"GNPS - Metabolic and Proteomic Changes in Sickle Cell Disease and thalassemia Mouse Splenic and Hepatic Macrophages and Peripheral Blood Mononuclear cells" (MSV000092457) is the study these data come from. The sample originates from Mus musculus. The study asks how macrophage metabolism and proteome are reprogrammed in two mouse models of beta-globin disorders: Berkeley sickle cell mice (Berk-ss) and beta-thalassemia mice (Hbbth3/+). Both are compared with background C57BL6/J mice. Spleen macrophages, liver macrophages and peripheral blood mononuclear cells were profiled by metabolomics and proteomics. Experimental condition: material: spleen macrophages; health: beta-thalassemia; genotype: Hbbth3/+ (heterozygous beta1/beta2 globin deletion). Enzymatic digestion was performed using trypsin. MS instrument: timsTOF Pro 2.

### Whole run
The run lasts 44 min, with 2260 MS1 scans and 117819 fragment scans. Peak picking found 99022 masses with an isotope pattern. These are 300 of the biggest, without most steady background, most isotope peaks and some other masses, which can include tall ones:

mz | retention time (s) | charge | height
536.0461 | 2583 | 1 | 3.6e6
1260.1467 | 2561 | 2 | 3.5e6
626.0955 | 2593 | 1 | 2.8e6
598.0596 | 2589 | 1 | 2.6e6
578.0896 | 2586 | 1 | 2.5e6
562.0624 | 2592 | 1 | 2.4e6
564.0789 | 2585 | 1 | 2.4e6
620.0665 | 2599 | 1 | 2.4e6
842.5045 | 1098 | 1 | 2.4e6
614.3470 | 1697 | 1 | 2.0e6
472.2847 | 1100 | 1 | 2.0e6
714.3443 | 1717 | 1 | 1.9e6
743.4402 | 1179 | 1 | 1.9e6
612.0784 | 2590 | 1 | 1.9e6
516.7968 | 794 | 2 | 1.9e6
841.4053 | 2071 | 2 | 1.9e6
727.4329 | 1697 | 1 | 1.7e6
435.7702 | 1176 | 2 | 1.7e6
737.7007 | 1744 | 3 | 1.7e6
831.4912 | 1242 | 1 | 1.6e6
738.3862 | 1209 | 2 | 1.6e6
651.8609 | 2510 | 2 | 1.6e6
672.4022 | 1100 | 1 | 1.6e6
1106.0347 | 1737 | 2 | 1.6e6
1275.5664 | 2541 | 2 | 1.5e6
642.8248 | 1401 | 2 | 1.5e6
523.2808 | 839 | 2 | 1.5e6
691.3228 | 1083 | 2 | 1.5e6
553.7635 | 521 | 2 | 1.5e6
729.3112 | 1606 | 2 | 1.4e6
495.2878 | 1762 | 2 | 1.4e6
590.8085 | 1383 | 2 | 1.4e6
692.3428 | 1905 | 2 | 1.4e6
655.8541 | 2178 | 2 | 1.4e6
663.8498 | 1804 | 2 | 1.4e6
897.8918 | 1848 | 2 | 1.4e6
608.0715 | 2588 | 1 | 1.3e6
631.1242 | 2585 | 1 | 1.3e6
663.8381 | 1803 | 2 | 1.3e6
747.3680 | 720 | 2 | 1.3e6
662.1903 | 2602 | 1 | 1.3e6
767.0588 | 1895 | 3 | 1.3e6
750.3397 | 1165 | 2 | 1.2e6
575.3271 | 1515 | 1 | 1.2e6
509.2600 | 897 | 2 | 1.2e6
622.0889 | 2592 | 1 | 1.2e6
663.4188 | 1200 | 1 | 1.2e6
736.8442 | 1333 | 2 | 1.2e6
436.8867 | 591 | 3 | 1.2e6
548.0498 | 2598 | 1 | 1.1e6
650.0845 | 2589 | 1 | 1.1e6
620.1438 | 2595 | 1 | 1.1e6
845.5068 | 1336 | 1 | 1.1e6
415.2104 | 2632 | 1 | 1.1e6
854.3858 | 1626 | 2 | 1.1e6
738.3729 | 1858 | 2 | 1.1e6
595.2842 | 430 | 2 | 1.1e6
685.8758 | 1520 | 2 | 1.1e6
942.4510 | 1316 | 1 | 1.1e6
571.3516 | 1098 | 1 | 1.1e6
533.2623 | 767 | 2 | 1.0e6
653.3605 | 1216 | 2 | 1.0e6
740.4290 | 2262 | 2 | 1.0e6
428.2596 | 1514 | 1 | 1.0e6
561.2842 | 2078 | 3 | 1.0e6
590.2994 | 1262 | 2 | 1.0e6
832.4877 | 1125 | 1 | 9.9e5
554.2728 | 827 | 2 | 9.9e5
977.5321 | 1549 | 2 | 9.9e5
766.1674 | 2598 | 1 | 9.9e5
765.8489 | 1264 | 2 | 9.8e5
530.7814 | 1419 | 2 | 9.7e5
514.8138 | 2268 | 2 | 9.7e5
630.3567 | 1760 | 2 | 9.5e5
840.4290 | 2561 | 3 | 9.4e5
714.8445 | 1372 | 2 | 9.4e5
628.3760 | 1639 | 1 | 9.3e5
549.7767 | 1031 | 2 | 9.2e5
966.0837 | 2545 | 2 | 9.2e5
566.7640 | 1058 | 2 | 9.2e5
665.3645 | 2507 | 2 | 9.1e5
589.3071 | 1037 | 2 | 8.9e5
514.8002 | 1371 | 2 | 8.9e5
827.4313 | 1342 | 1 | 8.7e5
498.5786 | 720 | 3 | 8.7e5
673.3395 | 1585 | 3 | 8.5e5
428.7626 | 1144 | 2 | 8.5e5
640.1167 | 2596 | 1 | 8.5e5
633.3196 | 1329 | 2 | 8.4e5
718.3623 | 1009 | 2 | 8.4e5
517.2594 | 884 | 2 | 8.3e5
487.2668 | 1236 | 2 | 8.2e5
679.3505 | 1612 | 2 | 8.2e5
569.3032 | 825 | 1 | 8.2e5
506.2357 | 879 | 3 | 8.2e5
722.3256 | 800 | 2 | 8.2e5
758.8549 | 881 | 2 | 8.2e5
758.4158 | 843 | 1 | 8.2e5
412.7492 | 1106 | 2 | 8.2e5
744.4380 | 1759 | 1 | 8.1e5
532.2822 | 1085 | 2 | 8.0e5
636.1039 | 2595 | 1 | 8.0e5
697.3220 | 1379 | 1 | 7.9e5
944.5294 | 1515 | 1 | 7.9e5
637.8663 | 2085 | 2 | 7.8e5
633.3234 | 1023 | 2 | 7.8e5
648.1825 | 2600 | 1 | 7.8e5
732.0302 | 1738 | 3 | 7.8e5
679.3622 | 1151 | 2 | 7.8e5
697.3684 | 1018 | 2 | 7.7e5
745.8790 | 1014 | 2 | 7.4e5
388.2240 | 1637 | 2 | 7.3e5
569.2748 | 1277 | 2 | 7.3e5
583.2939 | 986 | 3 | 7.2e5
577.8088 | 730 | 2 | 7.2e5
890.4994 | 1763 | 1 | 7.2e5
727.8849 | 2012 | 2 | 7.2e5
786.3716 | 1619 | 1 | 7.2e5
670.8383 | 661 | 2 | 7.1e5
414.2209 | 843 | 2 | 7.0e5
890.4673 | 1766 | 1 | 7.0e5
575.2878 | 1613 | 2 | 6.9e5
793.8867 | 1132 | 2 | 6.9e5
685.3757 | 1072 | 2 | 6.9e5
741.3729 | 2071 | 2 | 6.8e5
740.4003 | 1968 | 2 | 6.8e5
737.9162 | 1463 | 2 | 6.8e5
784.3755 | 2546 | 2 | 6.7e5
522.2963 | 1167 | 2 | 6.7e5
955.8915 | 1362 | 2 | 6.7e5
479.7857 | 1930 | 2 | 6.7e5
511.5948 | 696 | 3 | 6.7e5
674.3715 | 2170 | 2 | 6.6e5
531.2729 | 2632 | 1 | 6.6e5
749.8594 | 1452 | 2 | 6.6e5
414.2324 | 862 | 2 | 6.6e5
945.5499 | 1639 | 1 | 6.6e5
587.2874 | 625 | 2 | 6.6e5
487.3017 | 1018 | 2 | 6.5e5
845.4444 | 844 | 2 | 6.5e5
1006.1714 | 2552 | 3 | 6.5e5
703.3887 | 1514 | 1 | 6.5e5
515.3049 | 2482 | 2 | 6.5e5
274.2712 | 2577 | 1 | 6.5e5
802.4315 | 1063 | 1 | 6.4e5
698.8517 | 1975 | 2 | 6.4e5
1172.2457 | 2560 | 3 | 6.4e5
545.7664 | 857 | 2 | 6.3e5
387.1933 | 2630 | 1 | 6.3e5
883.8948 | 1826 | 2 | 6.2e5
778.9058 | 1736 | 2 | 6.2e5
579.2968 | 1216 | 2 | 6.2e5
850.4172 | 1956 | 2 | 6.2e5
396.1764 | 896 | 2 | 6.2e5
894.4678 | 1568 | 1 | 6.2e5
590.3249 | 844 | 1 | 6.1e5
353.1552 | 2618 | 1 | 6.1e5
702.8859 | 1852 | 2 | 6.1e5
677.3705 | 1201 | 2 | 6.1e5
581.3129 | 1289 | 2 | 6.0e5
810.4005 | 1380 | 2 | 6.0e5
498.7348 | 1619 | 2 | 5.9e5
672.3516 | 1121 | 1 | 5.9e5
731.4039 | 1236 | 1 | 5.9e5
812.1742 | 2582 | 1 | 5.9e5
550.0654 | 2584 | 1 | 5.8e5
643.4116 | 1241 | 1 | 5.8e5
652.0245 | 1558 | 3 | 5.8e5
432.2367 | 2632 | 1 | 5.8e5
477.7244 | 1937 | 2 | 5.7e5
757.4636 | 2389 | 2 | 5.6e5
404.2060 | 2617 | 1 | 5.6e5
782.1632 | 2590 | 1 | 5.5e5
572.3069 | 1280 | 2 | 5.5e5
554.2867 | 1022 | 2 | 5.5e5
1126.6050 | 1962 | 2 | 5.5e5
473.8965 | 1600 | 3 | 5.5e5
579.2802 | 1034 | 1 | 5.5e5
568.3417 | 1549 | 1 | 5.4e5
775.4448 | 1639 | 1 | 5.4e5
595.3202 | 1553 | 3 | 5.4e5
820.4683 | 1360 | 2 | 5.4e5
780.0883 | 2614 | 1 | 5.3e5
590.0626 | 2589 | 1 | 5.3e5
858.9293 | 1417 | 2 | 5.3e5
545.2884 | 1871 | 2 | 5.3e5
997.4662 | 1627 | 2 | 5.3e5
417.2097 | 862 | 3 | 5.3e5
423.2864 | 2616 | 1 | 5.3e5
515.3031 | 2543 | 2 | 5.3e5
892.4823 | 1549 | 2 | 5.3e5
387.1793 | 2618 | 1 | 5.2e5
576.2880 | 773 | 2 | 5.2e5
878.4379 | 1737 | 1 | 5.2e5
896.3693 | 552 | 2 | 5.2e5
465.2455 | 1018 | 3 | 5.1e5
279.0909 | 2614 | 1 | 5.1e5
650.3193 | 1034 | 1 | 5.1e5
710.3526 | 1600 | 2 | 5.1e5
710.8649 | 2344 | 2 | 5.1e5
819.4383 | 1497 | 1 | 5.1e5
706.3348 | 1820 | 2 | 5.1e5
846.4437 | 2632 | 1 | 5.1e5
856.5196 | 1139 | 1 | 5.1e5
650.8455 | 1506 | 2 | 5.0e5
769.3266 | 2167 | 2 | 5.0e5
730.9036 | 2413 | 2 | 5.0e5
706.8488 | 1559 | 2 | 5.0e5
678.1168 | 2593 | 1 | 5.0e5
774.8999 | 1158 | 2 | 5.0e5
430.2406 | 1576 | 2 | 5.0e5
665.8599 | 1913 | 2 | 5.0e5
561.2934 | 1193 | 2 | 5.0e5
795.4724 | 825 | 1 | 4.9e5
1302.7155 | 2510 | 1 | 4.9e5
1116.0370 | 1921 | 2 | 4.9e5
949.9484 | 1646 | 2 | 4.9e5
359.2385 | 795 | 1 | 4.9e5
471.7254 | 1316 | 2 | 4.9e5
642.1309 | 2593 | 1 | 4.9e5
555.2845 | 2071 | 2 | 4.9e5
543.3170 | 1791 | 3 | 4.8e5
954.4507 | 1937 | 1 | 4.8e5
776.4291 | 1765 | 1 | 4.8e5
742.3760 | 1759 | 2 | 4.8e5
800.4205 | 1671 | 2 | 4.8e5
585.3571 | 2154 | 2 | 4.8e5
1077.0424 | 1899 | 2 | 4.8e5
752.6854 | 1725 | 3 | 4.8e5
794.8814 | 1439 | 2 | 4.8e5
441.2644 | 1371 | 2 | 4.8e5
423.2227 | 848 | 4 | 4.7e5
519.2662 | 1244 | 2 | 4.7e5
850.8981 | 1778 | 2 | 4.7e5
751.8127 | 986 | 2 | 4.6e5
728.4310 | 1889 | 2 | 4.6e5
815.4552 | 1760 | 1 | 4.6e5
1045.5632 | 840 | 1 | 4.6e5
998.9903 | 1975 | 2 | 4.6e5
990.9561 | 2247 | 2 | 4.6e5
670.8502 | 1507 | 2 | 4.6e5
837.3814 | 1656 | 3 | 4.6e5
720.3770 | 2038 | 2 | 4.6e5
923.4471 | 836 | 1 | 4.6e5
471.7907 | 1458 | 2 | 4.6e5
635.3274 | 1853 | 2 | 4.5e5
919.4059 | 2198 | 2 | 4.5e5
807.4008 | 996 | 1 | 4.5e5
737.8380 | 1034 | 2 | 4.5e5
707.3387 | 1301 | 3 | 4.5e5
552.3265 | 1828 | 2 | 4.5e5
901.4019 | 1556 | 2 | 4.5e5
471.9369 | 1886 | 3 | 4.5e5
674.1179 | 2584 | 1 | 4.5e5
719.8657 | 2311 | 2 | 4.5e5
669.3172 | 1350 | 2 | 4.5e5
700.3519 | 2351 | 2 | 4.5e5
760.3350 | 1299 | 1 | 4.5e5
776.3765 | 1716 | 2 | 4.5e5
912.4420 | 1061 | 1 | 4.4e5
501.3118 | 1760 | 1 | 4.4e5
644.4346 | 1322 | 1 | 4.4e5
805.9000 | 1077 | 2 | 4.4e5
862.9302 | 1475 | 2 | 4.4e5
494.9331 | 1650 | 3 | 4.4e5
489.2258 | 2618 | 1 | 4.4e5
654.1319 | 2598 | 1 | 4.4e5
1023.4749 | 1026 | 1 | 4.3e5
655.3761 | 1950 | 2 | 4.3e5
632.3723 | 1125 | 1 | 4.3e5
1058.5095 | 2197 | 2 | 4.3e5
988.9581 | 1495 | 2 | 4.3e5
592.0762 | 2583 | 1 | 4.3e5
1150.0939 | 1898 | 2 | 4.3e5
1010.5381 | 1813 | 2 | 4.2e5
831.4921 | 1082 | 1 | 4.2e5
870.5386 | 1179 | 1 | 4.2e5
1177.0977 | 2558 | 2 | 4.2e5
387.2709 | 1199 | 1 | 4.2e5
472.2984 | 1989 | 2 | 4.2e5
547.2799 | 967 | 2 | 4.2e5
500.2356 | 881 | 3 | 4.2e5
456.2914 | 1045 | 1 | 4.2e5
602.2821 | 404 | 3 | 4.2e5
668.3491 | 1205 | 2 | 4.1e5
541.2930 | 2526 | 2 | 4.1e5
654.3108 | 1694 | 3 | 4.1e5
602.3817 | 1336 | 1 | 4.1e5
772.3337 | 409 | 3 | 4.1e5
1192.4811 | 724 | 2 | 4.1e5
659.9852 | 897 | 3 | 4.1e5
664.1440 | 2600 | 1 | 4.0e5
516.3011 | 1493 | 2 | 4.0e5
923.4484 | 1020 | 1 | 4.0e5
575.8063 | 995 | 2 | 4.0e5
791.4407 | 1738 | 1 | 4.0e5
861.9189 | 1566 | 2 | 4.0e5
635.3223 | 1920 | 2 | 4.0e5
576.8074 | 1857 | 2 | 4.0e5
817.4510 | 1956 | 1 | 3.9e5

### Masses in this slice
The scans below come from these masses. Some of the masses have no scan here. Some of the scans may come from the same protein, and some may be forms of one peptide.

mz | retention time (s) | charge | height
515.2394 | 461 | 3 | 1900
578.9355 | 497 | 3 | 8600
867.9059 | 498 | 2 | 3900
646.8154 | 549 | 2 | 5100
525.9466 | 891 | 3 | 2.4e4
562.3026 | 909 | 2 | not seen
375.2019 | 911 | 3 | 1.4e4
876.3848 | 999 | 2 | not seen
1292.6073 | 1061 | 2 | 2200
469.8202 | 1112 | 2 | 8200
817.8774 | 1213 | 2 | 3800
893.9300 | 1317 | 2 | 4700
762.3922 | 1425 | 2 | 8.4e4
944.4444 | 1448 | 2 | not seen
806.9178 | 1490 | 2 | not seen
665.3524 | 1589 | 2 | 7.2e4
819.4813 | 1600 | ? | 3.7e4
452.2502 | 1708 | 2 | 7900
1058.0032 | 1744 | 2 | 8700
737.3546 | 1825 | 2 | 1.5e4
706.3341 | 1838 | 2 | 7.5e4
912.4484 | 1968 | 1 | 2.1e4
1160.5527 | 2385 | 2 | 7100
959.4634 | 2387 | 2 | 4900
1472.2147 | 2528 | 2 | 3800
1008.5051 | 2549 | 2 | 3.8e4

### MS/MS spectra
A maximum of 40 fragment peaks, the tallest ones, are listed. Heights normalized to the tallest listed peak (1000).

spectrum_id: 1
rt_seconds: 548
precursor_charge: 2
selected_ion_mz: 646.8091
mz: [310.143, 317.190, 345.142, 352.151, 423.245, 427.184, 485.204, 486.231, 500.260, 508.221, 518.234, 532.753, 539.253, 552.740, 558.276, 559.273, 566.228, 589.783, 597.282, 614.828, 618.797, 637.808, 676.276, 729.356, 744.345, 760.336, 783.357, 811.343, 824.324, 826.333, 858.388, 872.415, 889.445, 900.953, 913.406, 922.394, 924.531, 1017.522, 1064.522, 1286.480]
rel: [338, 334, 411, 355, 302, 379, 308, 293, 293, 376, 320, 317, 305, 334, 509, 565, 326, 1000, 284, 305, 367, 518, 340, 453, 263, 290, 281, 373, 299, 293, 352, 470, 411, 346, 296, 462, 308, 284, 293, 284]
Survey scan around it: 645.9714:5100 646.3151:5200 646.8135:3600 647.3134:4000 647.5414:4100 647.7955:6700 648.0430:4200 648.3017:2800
Match: IDKLEQDM(+15.99)ER [55%]; or EKLEAEM(+15.99)EAAR [5%]
Labelled peaks for the first candidate: b8-H2O++ = 486.231, y8++ = 532.753, y4 = 566.228, parent-H2O++ = 637.808, y5-H2O = 676.276, y7-CH4SO = 872.415, y8 = 1064.522

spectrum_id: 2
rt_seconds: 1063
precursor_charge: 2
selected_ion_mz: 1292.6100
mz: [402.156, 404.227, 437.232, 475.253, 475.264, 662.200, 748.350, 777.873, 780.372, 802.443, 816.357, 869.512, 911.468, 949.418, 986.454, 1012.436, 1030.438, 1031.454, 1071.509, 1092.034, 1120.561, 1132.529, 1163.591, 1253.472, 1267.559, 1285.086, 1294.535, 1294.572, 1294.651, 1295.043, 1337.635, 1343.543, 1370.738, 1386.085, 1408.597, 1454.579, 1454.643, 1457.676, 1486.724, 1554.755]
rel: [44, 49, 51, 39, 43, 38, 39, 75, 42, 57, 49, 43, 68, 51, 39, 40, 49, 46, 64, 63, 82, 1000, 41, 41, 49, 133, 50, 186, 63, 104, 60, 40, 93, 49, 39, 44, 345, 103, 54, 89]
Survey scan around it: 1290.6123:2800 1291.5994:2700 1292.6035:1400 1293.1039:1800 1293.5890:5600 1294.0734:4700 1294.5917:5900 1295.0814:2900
Match: SEGQLNGETNPPIEGNQAGDTAASAR [90%]
Labelled peaks: b4 = 402.156, y4 = 404.227, y5 = 475.264, y8 = 748.350, y16++ = 777.873, b10-H2O = 1012.436, b10 = 1030.438, y22++ = 1092.034, b13 = 1337.635, y15 = 1457.676, y16 = 1554.755

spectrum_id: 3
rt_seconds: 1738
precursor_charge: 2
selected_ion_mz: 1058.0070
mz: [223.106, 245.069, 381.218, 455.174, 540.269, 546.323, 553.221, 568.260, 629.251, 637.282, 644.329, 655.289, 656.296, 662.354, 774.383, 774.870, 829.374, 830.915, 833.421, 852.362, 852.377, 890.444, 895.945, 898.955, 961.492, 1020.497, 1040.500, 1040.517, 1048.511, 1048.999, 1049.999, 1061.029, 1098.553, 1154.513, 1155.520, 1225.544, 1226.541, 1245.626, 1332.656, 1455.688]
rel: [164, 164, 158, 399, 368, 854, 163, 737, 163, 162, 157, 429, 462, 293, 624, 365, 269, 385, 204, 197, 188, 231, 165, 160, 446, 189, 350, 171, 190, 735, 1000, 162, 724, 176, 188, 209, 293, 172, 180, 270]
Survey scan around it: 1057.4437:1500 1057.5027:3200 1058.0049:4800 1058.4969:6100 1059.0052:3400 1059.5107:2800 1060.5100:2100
Match: (-18.01)-EVDELSQSFHATQDSAQLK [75%]
Labelled peaks: b4 = 455.174, a5 = 540.269, y5 = 546.323, b5 = 568.260, b6-H2O = 637.282, y6-NH3 = 644.329, b6 = 655.289, y14++ = 774.383, y15++ = 830.915, b8-H2O = 852.377, y8 = 890.444, y9 = 961.492, parent-H2O++ = 1048.999, y10 = 1098.553, b10 = 1154.513, b10 13C = 1155.520, b11 = 1225.544, b11 13C = 1226.541, y11 = 1245.626, y12 = 1332.656

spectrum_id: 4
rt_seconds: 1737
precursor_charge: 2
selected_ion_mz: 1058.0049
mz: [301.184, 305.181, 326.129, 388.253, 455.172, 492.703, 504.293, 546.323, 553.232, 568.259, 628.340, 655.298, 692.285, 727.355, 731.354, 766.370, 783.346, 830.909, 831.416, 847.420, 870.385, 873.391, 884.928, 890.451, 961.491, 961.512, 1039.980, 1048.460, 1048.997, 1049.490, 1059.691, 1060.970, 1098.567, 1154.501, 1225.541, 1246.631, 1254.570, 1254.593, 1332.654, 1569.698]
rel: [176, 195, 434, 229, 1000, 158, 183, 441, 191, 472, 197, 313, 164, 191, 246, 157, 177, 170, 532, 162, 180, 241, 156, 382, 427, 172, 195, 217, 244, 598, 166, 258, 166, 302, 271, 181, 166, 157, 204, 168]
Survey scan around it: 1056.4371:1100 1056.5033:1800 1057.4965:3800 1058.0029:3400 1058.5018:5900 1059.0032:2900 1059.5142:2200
Match: (-18.01)-EVDELSQSFHATQDSAQLK [75%]
Labelled peaks: b3 = 326.129, y3 = 388.253, b4 = 455.172, y5 = 546.323, b5 = 568.259, b6 = 655.298, b7 = 783.346, y15++ = 830.909, b8 = 870.385, y8 = 890.451, y9 = 961.491, parent-H2O++ = 1048.997, parent-NH3++ = 1049.490, y10 = 1098.567, b10 = 1154.501, b11 = 1225.541, y12 = 1332.654, b14 = 1569.698

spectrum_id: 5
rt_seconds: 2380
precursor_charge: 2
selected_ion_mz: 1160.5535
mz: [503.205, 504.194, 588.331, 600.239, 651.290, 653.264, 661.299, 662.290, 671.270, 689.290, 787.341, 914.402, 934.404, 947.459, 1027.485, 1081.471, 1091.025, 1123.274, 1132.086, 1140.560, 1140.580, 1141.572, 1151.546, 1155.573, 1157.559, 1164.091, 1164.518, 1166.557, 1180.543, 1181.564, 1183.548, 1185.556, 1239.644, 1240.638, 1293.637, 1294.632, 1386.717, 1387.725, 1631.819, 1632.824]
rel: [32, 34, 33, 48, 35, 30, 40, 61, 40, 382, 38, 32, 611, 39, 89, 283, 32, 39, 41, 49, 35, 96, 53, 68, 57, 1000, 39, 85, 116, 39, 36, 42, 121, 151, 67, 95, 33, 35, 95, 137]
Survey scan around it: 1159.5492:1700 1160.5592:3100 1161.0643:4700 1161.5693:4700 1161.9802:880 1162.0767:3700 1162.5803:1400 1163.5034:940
Match: ATSGGEWPQILVFPEGTC(+57.02)TNR [90%]
Labelled peaks: b6 = 503.205, y5 = 651.290, a7 = 661.299, b7-H2O = 671.270, b7 = 689.290, b9 = 914.402, y8 = 934.404, b10 = 1027.485, y9 = 1081.471, b11 = 1140.560, parent-H2O++ = 1151.546, y10 = 1180.543, b12 = 1239.644, b12 13C = 1240.638, y11 = 1293.637, y11 13C = 1294.632, b13 = 1386.717, b13 13C = 1387.725, y14 = 1631.819, y14 13C = 1632.824

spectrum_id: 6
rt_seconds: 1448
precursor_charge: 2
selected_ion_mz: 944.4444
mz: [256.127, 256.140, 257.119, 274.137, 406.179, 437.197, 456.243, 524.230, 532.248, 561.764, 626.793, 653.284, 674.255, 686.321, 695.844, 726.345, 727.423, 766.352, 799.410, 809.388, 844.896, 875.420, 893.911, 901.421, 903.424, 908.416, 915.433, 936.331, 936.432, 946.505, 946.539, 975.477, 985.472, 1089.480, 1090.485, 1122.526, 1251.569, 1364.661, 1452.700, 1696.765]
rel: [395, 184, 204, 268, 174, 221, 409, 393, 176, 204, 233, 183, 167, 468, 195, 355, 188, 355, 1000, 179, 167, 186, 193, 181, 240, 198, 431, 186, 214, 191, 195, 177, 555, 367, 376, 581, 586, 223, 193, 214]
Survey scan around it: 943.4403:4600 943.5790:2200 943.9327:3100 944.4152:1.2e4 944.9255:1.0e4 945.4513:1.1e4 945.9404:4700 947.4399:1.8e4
Match: TTAYSLEHADLGAGYYR [99%]
Labelled peaks: b3-H2O = 256.127, b3 = 274.137, b4 = 437.197, b5 = 524.230, y10++ = 561.764, y6 = 686.321, y13++ = 726.345, b7 = 766.352, y7 = 799.410, a8 = 875.420, y16++ = 893.911, b8 = 903.424, y9 = 985.472, b10 = 1089.480, b10 13C = 1090.485, y10 = 1122.526, y11 = 1251.569, y12 = 1364.661

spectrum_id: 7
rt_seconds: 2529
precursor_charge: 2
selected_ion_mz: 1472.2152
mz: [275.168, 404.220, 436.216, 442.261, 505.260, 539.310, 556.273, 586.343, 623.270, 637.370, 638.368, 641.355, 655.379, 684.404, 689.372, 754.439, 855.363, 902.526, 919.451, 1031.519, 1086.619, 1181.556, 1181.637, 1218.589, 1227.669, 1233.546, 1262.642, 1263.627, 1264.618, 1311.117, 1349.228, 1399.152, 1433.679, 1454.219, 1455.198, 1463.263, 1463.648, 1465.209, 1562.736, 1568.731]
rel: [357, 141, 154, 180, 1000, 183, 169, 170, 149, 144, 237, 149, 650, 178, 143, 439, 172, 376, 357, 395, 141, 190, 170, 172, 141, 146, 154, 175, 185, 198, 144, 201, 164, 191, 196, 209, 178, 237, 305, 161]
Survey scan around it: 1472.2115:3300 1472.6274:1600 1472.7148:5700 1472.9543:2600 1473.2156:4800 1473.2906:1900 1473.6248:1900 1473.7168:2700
Match: ALQSLAAVFSSSGYQGETDLNDAITEAGK [90%]
Labelled peaks: y3 = 275.168, y4 = 404.220, int(LQSL) = 442.261, y5 = 505.260, b7-H2O = 637.370, b7 = 655.379, y7 = 689.372, b8 = 754.439, y10 = 1031.519, y25-H2O++ = 1263.627, y14 = 1433.679

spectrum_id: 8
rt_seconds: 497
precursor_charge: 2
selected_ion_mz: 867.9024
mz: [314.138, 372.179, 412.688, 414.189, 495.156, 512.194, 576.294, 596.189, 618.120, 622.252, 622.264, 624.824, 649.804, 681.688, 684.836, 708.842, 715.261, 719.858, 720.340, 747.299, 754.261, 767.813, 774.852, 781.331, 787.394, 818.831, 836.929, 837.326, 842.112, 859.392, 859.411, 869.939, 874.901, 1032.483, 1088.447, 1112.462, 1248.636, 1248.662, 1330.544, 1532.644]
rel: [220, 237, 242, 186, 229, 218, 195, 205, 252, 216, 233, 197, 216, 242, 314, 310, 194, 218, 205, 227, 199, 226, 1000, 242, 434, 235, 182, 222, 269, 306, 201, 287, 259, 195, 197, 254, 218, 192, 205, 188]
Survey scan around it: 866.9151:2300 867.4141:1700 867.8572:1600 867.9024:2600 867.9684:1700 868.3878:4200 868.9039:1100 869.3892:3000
Match: VSPESQEEGTSDKKVD [60%]
Labelled peaks: y14++ = 774.852, parent-NH3++ = 859.392

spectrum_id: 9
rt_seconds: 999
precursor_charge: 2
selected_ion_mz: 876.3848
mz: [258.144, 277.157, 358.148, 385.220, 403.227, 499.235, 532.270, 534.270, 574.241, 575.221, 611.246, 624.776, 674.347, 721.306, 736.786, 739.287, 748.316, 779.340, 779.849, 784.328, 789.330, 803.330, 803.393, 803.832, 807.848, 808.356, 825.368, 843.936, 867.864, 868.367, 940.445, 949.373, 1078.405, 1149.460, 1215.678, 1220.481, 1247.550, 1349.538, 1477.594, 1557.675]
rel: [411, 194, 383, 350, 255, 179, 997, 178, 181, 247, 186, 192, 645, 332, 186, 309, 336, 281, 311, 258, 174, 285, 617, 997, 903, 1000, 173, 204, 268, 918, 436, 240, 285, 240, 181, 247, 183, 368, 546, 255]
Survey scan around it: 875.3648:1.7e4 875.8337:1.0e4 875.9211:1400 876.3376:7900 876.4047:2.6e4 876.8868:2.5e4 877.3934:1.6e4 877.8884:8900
Match: HGYFC(+57.02)FHEAAEQQK [99%]
Labelled peaks: y2-NH3 = 258.144, b3 = 358.148, y3-H2O = 385.220, y3 = 403.227, y4 = 532.270, b9++ = 575.221, y6 = 674.347, b12++ = 739.287, y12++ = 779.340, y12++ 13C = 779.849, b13++ = 803.330, y7 = 803.393, y13++ = 807.848, y13++ 13C = 808.356, parent-NH3++ = 867.864, y8 = 940.445, b7 = 949.373, b8 = 1078.405, b9 = 1149.460, b10 = 1220.481, y10 = 1247.550, b11 = 1349.538, b12 = 1477.594, y12 = 1557.675

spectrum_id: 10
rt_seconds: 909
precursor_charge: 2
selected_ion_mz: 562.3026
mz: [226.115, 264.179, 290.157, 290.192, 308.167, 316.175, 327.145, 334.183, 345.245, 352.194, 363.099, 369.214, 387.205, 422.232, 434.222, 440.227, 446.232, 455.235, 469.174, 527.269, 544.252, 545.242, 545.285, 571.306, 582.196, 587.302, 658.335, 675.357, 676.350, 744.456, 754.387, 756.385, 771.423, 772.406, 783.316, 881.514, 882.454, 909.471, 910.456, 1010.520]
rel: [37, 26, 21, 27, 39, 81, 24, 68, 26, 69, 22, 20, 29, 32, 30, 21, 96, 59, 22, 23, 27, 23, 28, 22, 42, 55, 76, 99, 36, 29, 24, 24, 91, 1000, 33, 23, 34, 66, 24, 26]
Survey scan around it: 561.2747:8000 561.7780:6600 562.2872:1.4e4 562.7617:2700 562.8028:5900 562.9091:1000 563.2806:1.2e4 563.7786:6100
Match: LTHPISNWR [95%]
Labelled peaks: b3-H2O = 334.183, b3 = 352.194, y7-H2O++ = 446.232, y7++ = 455.235, y4-H2O = 544.252, y4-NH3 = 545.242, y5-NH3 = 658.335, y5 = 675.357, y6-H2O = 754.387, y6 = 772.406, y7 = 909.471, y8 = 1010.520

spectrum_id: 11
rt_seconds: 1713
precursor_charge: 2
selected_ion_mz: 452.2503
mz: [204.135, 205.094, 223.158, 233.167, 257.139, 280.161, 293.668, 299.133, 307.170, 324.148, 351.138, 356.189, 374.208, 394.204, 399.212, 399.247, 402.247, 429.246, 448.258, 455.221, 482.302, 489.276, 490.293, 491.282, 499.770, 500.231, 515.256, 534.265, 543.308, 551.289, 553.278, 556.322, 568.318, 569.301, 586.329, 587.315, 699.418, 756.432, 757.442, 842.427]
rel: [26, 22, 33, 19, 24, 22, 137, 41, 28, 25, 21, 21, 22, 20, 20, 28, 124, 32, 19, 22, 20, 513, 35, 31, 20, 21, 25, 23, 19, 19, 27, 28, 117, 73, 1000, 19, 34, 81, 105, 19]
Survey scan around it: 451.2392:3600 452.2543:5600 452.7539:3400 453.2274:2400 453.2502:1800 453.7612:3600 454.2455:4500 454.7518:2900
Match: FGLPSLGGR [99%]
Labelled peaks: b2 = 205.094, y6++ = 293.668, y4 = 402.247, y5 = 489.276, y6-H2O = 568.318, y6-NH3 = 569.301, y6 = 586.329, y7 = 699.418, y8 = 756.432

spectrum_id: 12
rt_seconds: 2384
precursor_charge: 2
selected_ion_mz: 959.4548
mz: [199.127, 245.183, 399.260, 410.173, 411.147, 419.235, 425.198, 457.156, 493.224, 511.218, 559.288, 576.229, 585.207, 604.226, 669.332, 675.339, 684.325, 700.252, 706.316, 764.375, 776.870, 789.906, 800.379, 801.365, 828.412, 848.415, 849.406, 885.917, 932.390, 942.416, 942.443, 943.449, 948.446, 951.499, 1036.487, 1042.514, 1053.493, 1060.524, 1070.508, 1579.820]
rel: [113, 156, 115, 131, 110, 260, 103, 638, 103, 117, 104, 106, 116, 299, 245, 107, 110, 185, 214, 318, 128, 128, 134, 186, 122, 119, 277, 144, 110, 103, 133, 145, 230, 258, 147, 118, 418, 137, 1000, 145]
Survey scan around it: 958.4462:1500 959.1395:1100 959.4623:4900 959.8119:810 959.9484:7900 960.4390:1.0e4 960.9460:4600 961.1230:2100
Match: ILTEQNQDQPEDDFII [60%]
Labelled peaks: y2 = 245.183, int(PEDD) = 457.156, int(PEDDF) = 604.226, y7 = 848.415, b8 = 942.443, b8 13C = 943.449, a9 = 1042.514, b9-NH3 = 1053.493, b9 = 1070.508

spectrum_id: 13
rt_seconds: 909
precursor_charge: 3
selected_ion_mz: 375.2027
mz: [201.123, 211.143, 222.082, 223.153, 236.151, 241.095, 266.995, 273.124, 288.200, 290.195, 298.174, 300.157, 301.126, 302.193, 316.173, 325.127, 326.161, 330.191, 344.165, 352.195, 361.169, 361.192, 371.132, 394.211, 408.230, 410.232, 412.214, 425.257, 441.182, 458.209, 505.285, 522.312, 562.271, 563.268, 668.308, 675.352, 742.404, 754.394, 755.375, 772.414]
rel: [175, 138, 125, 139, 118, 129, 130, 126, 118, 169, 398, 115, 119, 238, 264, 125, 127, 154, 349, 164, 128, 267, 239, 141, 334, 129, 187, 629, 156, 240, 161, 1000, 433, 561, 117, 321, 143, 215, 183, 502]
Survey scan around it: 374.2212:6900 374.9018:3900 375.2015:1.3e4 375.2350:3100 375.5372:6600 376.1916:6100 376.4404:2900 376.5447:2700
Same neutral mass as scan 10, at another charge and at about the same time. Recurring here: scan 10's b3, y5 and y6.
Match: LTHPISNWR [99%]
Labelled peaks: y4-NH3++ = 273.124, int(PIS) = 298.174, y2-NH3 = 344.165, b3 = 352.195, y2 = 361.192, int(PISN) = 412.214, y3-NH3 = 458.209, y4 = 562.271, y5 = 675.352, y6-H2O = 754.394, y6-NH3 = 755.375, y6 = 772.414

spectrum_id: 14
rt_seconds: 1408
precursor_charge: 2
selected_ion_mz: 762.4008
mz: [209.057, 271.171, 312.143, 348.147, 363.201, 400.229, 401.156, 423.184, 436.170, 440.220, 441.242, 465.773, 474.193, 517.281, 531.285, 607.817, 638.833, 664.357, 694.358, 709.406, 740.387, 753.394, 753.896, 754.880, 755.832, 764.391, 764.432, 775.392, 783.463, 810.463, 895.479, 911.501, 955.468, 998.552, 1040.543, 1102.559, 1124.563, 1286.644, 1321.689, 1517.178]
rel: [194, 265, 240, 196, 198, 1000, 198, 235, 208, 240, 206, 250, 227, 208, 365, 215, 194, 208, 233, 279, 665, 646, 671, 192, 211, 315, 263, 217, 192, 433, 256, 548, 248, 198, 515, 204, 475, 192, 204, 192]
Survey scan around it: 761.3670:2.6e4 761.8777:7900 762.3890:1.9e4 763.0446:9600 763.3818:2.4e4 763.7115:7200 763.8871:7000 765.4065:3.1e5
Match: FTFAETTGLRPGAR [60%]
Labelled peaks: y4 = 400.229, y7-NH3 = 709.406, parent-H2O++ = 753.394, parent-NH3++ = 753.896, y8-NH3 = 810.463, y9-NH3 = 911.501, y10-NH3 = 1040.543, b10 = 1124.563

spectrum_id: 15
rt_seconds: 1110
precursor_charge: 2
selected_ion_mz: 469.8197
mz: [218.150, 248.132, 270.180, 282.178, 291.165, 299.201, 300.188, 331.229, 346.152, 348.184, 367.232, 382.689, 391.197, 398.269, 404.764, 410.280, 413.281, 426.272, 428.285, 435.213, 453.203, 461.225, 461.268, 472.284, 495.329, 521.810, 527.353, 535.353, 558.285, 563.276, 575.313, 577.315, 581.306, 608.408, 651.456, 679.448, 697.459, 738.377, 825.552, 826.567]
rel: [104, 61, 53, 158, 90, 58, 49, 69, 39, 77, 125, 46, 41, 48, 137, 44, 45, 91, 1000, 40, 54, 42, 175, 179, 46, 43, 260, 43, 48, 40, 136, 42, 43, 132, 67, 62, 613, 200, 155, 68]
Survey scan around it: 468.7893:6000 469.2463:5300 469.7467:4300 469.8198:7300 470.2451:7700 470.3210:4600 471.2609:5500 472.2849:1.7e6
Match: LKGIVPLAK [99%]
Labelled peaks: y2 = 218.150, int(GIV) = 270.180, b3-NH3 = 282.178, y3 = 331.229, int(GIVP) = 367.232, y8-NH3++ = 404.764, y8++ = 413.281, y4 = 428.285, y5 = 527.353, b6 = 608.408, y7 = 697.459, y8 = 825.552
Another precursor seems to contribute: SLYNLGGSK (2+), giving y3 = 291.165, y4 = 348.184, y5 = 461.268, y6 = 575.313, y7 = 738.377

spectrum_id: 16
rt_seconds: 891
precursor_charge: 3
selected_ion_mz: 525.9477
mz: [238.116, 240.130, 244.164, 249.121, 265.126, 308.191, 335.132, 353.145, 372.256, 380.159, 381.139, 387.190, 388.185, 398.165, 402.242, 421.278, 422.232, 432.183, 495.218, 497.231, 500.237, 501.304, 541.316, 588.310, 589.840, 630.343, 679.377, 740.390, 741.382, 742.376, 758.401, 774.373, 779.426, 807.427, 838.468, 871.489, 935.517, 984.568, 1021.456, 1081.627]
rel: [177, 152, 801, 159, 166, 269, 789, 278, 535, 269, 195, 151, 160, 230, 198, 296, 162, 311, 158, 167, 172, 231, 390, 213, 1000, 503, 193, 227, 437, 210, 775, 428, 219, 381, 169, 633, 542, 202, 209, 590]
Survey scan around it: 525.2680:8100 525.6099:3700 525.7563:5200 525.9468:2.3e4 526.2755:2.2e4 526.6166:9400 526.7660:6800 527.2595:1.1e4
Match: (-18.01)-EATNPPIIQEEKPK [70%]
Labelled peaks: y2 = 244.164, y3 = 372.256, b4-H2O = 380.159, b4-NH3 = 381.139, b4 = 398.165, int(PPII) = 421.278, b5 = 495.218, int(IQEE) = 500.237, y4 = 501.304, y9++ = 541.316, y10++ = 589.840, y5 = 630.343, y6-H2O = 740.390, y6-NH3 = 741.382, y6 = 758.401, y7 = 871.489, y8 = 984.568, y9 = 1081.627

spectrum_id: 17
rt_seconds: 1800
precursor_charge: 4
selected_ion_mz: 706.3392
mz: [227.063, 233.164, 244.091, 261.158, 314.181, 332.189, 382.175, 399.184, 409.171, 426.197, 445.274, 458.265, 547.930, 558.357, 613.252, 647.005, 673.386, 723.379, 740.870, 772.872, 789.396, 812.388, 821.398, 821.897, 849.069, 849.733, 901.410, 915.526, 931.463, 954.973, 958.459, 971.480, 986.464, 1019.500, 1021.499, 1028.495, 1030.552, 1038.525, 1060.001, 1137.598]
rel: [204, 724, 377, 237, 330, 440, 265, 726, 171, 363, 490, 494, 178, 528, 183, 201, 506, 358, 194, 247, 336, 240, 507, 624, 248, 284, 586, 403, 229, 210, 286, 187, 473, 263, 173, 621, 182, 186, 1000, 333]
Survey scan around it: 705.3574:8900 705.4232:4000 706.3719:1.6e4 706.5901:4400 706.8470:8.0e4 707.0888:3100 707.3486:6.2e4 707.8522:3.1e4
Match: FIQDSIFGLC(+57.02)PHM(+15.99)TEDNKDLIQGK [99%]
Labelled peaks: a2 = 233.164, int(QD) = 244.091, b2 = 261.158, y3-H2O = 314.181, y3 = 332.189, y4 = 445.274, y8++ = 458.265, y14+++ = 547.930, y5 = 558.357, y6 = 673.386, y13-CH4SO++ = 740.870, y13++ = 772.872, y14-CH4SO++ = 789.396, y14-H2O++ = 812.388, y14++ = 821.398, y14++ 13C = 821.897, y15++ = 901.410, y8 = 915.526, y17++ = 986.464, y9 = 1030.552, y18++ = 1060.001

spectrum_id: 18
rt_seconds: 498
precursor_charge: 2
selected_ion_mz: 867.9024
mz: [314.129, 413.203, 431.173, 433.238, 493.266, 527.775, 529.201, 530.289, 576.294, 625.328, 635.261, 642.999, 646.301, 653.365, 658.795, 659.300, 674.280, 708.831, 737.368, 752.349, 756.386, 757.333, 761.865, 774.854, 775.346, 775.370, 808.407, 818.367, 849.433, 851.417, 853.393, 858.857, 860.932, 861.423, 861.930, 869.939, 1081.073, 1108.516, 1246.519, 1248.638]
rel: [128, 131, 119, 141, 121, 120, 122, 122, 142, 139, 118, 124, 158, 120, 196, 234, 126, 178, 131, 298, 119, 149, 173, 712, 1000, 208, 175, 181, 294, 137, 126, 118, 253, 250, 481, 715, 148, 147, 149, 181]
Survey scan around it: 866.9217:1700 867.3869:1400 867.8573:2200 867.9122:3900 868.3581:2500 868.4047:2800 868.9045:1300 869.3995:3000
Match: VSPESQEEGTSDKKVD [90%]
Labelled peaks: b4 = 413.203, b7 = 757.333, y14++ = 774.854, y7-NH3 = 775.370, y15++ = 818.367, y8 = 849.433, b12 = 1246.519

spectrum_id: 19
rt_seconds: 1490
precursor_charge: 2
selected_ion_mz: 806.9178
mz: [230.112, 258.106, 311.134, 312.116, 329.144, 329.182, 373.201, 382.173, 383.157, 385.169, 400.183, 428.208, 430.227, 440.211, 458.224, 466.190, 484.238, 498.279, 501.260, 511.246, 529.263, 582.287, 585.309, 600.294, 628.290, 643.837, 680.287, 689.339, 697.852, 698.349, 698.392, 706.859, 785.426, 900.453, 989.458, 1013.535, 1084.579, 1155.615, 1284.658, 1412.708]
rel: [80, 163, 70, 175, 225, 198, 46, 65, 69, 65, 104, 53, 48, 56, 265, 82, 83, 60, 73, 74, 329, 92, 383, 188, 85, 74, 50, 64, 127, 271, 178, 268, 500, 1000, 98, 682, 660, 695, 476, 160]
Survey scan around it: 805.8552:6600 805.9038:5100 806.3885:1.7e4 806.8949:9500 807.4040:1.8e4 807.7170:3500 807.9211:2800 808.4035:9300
Match: TVQEAALDSISSHVR [99%]
Labelled peaks: int(QE-CO) = 230.112, int(QE) = 258.106, int(QEA-H2O) = 311.134, int(QEA) = 329.144, b3 = 329.182, int(QEAA) = 400.183, a4 = 430.227, b4-H2O = 440.211, b4 = 458.224, y4 = 498.279, b5-H2O = 511.246, b5 = 529.263, b6-H2O = 582.287, y5 = 585.309, b6 = 600.294, y13-H2O++ = 697.852, y13-NH3++ = 698.349, y6 = 698.392, y13++ = 706.859, y7 = 785.426, y8 = 900.453, y9 = 1013.535, y10 = 1084.579, y11 = 1155.615, y12 = 1284.658, y13 = 1412.708

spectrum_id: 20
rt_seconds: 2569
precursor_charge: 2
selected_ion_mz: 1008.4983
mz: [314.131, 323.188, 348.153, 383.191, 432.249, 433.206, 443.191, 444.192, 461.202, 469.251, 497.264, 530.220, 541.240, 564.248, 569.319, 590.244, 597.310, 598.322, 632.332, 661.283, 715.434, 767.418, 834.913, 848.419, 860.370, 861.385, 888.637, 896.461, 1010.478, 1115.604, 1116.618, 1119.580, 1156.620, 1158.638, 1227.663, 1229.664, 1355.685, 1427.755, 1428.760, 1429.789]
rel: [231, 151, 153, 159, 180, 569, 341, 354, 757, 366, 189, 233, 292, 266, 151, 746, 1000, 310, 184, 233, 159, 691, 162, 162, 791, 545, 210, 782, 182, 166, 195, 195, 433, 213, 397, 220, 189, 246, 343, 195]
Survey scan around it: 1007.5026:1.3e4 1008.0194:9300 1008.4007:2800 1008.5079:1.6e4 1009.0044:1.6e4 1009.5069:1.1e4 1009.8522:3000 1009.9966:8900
Match: (-17.03)-QTTFEAQAFLEAVQFFR [99%]
Labelled peaks: b3 = 314.131, int(FEA) = 348.153, a4 = 433.206, b4-H2O = 443.191, b4 = 461.202, y3 = 469.251, b5 = 590.244, y4 = 597.310, b6 = 661.283, y6 = 767.418, b8 = 860.370, y7 = 896.461, y9 = 1156.620, y10 = 1227.663, y11 = 1355.685

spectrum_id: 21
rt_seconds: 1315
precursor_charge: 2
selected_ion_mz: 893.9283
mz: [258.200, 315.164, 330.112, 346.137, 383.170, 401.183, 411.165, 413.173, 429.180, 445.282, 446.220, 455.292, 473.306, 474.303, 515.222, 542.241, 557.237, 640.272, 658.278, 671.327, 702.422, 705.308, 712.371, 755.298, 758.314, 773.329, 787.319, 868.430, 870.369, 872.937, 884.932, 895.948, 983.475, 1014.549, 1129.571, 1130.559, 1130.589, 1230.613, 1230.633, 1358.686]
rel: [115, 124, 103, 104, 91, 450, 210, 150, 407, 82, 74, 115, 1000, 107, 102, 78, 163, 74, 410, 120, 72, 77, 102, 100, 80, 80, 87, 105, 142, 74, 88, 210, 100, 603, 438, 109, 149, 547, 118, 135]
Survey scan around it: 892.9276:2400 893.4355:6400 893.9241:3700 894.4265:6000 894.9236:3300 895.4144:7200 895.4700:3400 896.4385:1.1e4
Match: C(+39.99)VSVQTDPTDEVPTKK [40%]
Labelled peaks: int(SVQ) = 315.164, b3 = 330.112, a4 = 401.183, b4-H2O = 411.165, b4 = 429.180, y4-H2O = 455.292, y4 = 473.306, b5 = 557.237, b6-H2O = 640.272, b6 = 658.278, y12-NH3++ = 671.327, b7-H2O = 755.298, b7 = 773.329, b8 = 870.369, parent-H2O++ = 884.932, y9 = 1014.549, y10 = 1129.571, y11 = 1230.613, y12 = 1358.686

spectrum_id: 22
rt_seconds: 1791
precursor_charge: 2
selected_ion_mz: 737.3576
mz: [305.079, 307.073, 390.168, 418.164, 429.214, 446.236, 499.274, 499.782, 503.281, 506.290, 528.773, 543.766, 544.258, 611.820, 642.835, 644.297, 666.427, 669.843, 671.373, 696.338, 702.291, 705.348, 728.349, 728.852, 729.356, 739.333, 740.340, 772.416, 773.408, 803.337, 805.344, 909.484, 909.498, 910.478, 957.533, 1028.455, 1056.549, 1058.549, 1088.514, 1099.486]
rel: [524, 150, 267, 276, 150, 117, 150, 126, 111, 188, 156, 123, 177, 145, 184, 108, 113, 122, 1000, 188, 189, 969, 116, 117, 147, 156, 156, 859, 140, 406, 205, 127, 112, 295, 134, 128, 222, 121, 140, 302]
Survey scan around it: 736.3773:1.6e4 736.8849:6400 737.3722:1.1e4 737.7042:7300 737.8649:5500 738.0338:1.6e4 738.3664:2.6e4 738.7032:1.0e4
Match: (+42.01)-M(+15.99)DLFHTPAGALDK [99%]
Labelled peaks: b2 = 305.079, a3 = 390.168, b3 = 418.164, y9-H2O++ = 446.236, y5 = 503.281, y10++ = 528.773, y12++ = 642.835, y7 = 671.373, b5 = 702.291, parent-H2O++ = 728.349, parent-NH3++ = 728.852, parent-NH3++ 13C = 729.356, y8 = 772.416, b6 = 803.337, y9 = 909.484, b9 = 1028.455, y10 = 1056.549, b10 = 1099.486

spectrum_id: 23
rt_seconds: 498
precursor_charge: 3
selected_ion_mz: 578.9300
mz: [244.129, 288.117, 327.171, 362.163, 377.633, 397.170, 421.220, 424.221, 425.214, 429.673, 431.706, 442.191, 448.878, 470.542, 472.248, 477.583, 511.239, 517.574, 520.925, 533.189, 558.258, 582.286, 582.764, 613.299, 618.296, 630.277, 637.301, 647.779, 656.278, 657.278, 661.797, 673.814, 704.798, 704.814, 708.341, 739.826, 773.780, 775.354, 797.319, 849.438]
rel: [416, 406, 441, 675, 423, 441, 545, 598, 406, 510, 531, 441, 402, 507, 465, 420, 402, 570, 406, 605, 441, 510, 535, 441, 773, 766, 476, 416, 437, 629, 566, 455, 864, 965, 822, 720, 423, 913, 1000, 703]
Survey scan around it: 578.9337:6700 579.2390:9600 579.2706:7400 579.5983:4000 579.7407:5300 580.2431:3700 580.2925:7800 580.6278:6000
Match: VSPESQEEGTSDKKVD [60%]
Labelled peaks: y8++ = 425.214, y11++ = 618.296, y12++ = 661.797, y8 = 849.438

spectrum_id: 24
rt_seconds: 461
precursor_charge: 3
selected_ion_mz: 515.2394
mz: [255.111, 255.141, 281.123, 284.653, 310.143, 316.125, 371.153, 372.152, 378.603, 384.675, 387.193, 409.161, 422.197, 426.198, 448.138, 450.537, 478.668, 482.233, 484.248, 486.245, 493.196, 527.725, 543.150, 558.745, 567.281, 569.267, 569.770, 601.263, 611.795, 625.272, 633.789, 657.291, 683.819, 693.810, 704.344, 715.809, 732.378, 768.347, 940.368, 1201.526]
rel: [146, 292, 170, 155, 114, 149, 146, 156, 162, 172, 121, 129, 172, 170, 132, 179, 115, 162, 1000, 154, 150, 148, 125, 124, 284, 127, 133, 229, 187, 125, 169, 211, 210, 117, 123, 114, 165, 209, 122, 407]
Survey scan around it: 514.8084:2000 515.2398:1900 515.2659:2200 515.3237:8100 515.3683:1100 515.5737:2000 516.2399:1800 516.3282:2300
Match: ITQSTASSHM(+15.99)PPDR [90%]
Labelled peaks: y6++ = 384.675, y3 = 387.193, y4 = 484.248, y5-CH4SO = 567.281, y11-CH4SO++ = 569.267, y11-CH4SO++ 13C = 569.770, y11++ = 601.263, y13-CH4SO++ = 683.819, y6-CH4SO = 704.344, y13++ = 715.809, y6 = 768.347, y11 = 1201.526

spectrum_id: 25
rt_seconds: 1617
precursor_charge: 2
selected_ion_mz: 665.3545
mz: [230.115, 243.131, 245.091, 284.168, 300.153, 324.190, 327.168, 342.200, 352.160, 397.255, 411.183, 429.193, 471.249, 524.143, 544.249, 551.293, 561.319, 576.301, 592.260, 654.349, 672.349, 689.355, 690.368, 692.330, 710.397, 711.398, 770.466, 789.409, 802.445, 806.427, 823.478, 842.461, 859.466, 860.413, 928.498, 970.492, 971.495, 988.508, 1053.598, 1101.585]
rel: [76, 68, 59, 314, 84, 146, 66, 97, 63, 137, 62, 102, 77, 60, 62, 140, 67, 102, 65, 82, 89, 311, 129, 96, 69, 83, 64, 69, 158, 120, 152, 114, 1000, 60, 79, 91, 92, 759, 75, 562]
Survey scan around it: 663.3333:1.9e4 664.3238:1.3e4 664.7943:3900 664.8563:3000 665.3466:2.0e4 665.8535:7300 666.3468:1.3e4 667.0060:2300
Match: EVLEGLEYLHK [99%]
Labelled peaks: int(LE) = 243.131, y2 = 284.168, int(LEG) = 300.153, b3-H2O = 324.190, b3 = 342.200, y3 = 397.255, int(EGLE) = 429.193, b4 = 471.249, y9++ = 551.293, y5-NH3 = 672.349, y5 = 689.355, y6 = 802.445, y7 = 859.466, y8-H2O = 970.492, y8-NH3 = 971.495, y8 = 988.508, y9 = 1101.585

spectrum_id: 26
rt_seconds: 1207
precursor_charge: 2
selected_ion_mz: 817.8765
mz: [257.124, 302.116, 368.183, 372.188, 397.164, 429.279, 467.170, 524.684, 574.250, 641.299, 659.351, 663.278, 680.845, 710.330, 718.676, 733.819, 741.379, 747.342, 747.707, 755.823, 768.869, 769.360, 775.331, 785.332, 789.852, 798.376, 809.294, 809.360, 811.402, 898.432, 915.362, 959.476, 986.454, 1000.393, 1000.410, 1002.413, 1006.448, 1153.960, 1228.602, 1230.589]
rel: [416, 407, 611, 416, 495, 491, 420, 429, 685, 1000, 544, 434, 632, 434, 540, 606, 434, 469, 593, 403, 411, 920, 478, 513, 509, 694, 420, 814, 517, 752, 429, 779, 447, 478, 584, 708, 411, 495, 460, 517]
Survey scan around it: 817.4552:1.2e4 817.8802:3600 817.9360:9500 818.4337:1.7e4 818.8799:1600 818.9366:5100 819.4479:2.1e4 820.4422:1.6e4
Match: none found

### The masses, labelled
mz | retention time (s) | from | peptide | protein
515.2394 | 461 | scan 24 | ITQSTASSHM(+15.99)PPDR | Oas3
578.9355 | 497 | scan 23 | VSPESQEEGTSDKKVD (uncertain) | Lpcat2, if the peptide is right
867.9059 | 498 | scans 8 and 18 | VSPESQEEGTSDKKVD | Lpcat2
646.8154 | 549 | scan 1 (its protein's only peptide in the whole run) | IDKLEQDM(+15.99)ER (uncertain) | Zc3h15, if the peptide is right (rests on one peptide)
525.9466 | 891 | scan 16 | (-18.01)-EATNPPIIQEEKPK (uncertain) | Pdia3, if the peptide is right
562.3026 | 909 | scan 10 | LTHPISNWR | Lpcat2
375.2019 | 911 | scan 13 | LTHPISNWR | Lpcat2
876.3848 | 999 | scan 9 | HGYFC(+57.02)FHEAAEQQK | Niban1
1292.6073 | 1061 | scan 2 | SEGQLNGETNPPIEGNQAGDTAASAR | Son
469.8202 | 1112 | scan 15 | LKGIVPLAK | Pdia3
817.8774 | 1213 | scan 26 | not assigned | -
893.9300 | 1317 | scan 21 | C(+39.99)VSVQTDPTDEVPTKK (only a guess) | Son, if the peptide is right
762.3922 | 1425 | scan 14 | FTFAETTGLRPGAR (uncertain) | Sipa1, if the peptide is right
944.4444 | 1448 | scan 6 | TTAYSLEHADLGAGYYR | Sipa1
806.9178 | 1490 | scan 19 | TVQEAALDSISSHVR | Oas3
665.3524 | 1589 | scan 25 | EVLEGLEYLHK | Oxsr1
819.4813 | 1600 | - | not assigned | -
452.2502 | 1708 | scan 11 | FGLPSLGGR | Sipa1
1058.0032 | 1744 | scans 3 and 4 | (-18.01)-EVDELSQSFHATQDSAQLK (uncertain) | Niban1, if the peptide is right
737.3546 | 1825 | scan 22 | (+42.01)-M(+15.99)DLFHTPAGALDK | Oas3
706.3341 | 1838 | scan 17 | FIQDSIFGLC(+57.02)PHM(+15.99)TEDNKDLIQGK | Pdia3
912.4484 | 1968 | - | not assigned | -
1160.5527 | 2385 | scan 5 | ATSGGEWPQILVFPEGTC(+57.02)TNR | Lpcat2
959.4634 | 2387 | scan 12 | ILTEQNQDQPEDDFII (uncertain) | Srgn, if the peptide is right
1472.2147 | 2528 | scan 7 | ALQSLAAVFSSSGYQGETDLNDAITEAGK | Snx9
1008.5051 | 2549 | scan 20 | (-17.03)-QTTFEAQAFLEAVQFFR | Niban1

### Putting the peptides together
- Scans 5, 10, 13 and 18: 3 peptides of Lysophosphatidylcholine acyltransferase 2 (Lpcat2, Q8BYI6). These scans cover residues 95-103, 206-226 and 529-544 of its 544 residues. Scans 8 and 23 may belong here too.
- Scans 6 and 11: 2 peptides of Signal-induced proliferation-associated protein 1 (Sipa1, Q5DTP8). These scans cover residues 261-277 and 612-620 of its 1099 residues. Scan 14 may belong here too.
- Scans 9 and 20: 2 peptides of Protein Niban 1 (Niban1, Q3UW53). These scans cover residues 172-185 and 204-220 of its 926 residues. Scans 3 and 4 may belong here too.
- Scans 15 and 17: 2 peptides of Protein disulfide-isomerase A3 (Pdia3, P27773). These scans cover residues 74-82 and 235-258 of its 505 residues. Scan 16 may belong here too.
- Scans 19, 22 and 24: 3 peptides of 2'-5'-oligoadenylate synthase 3 (Oas3, Q8VI93). These scans cover residues 1-13 and 418-446 of its 1138 residues.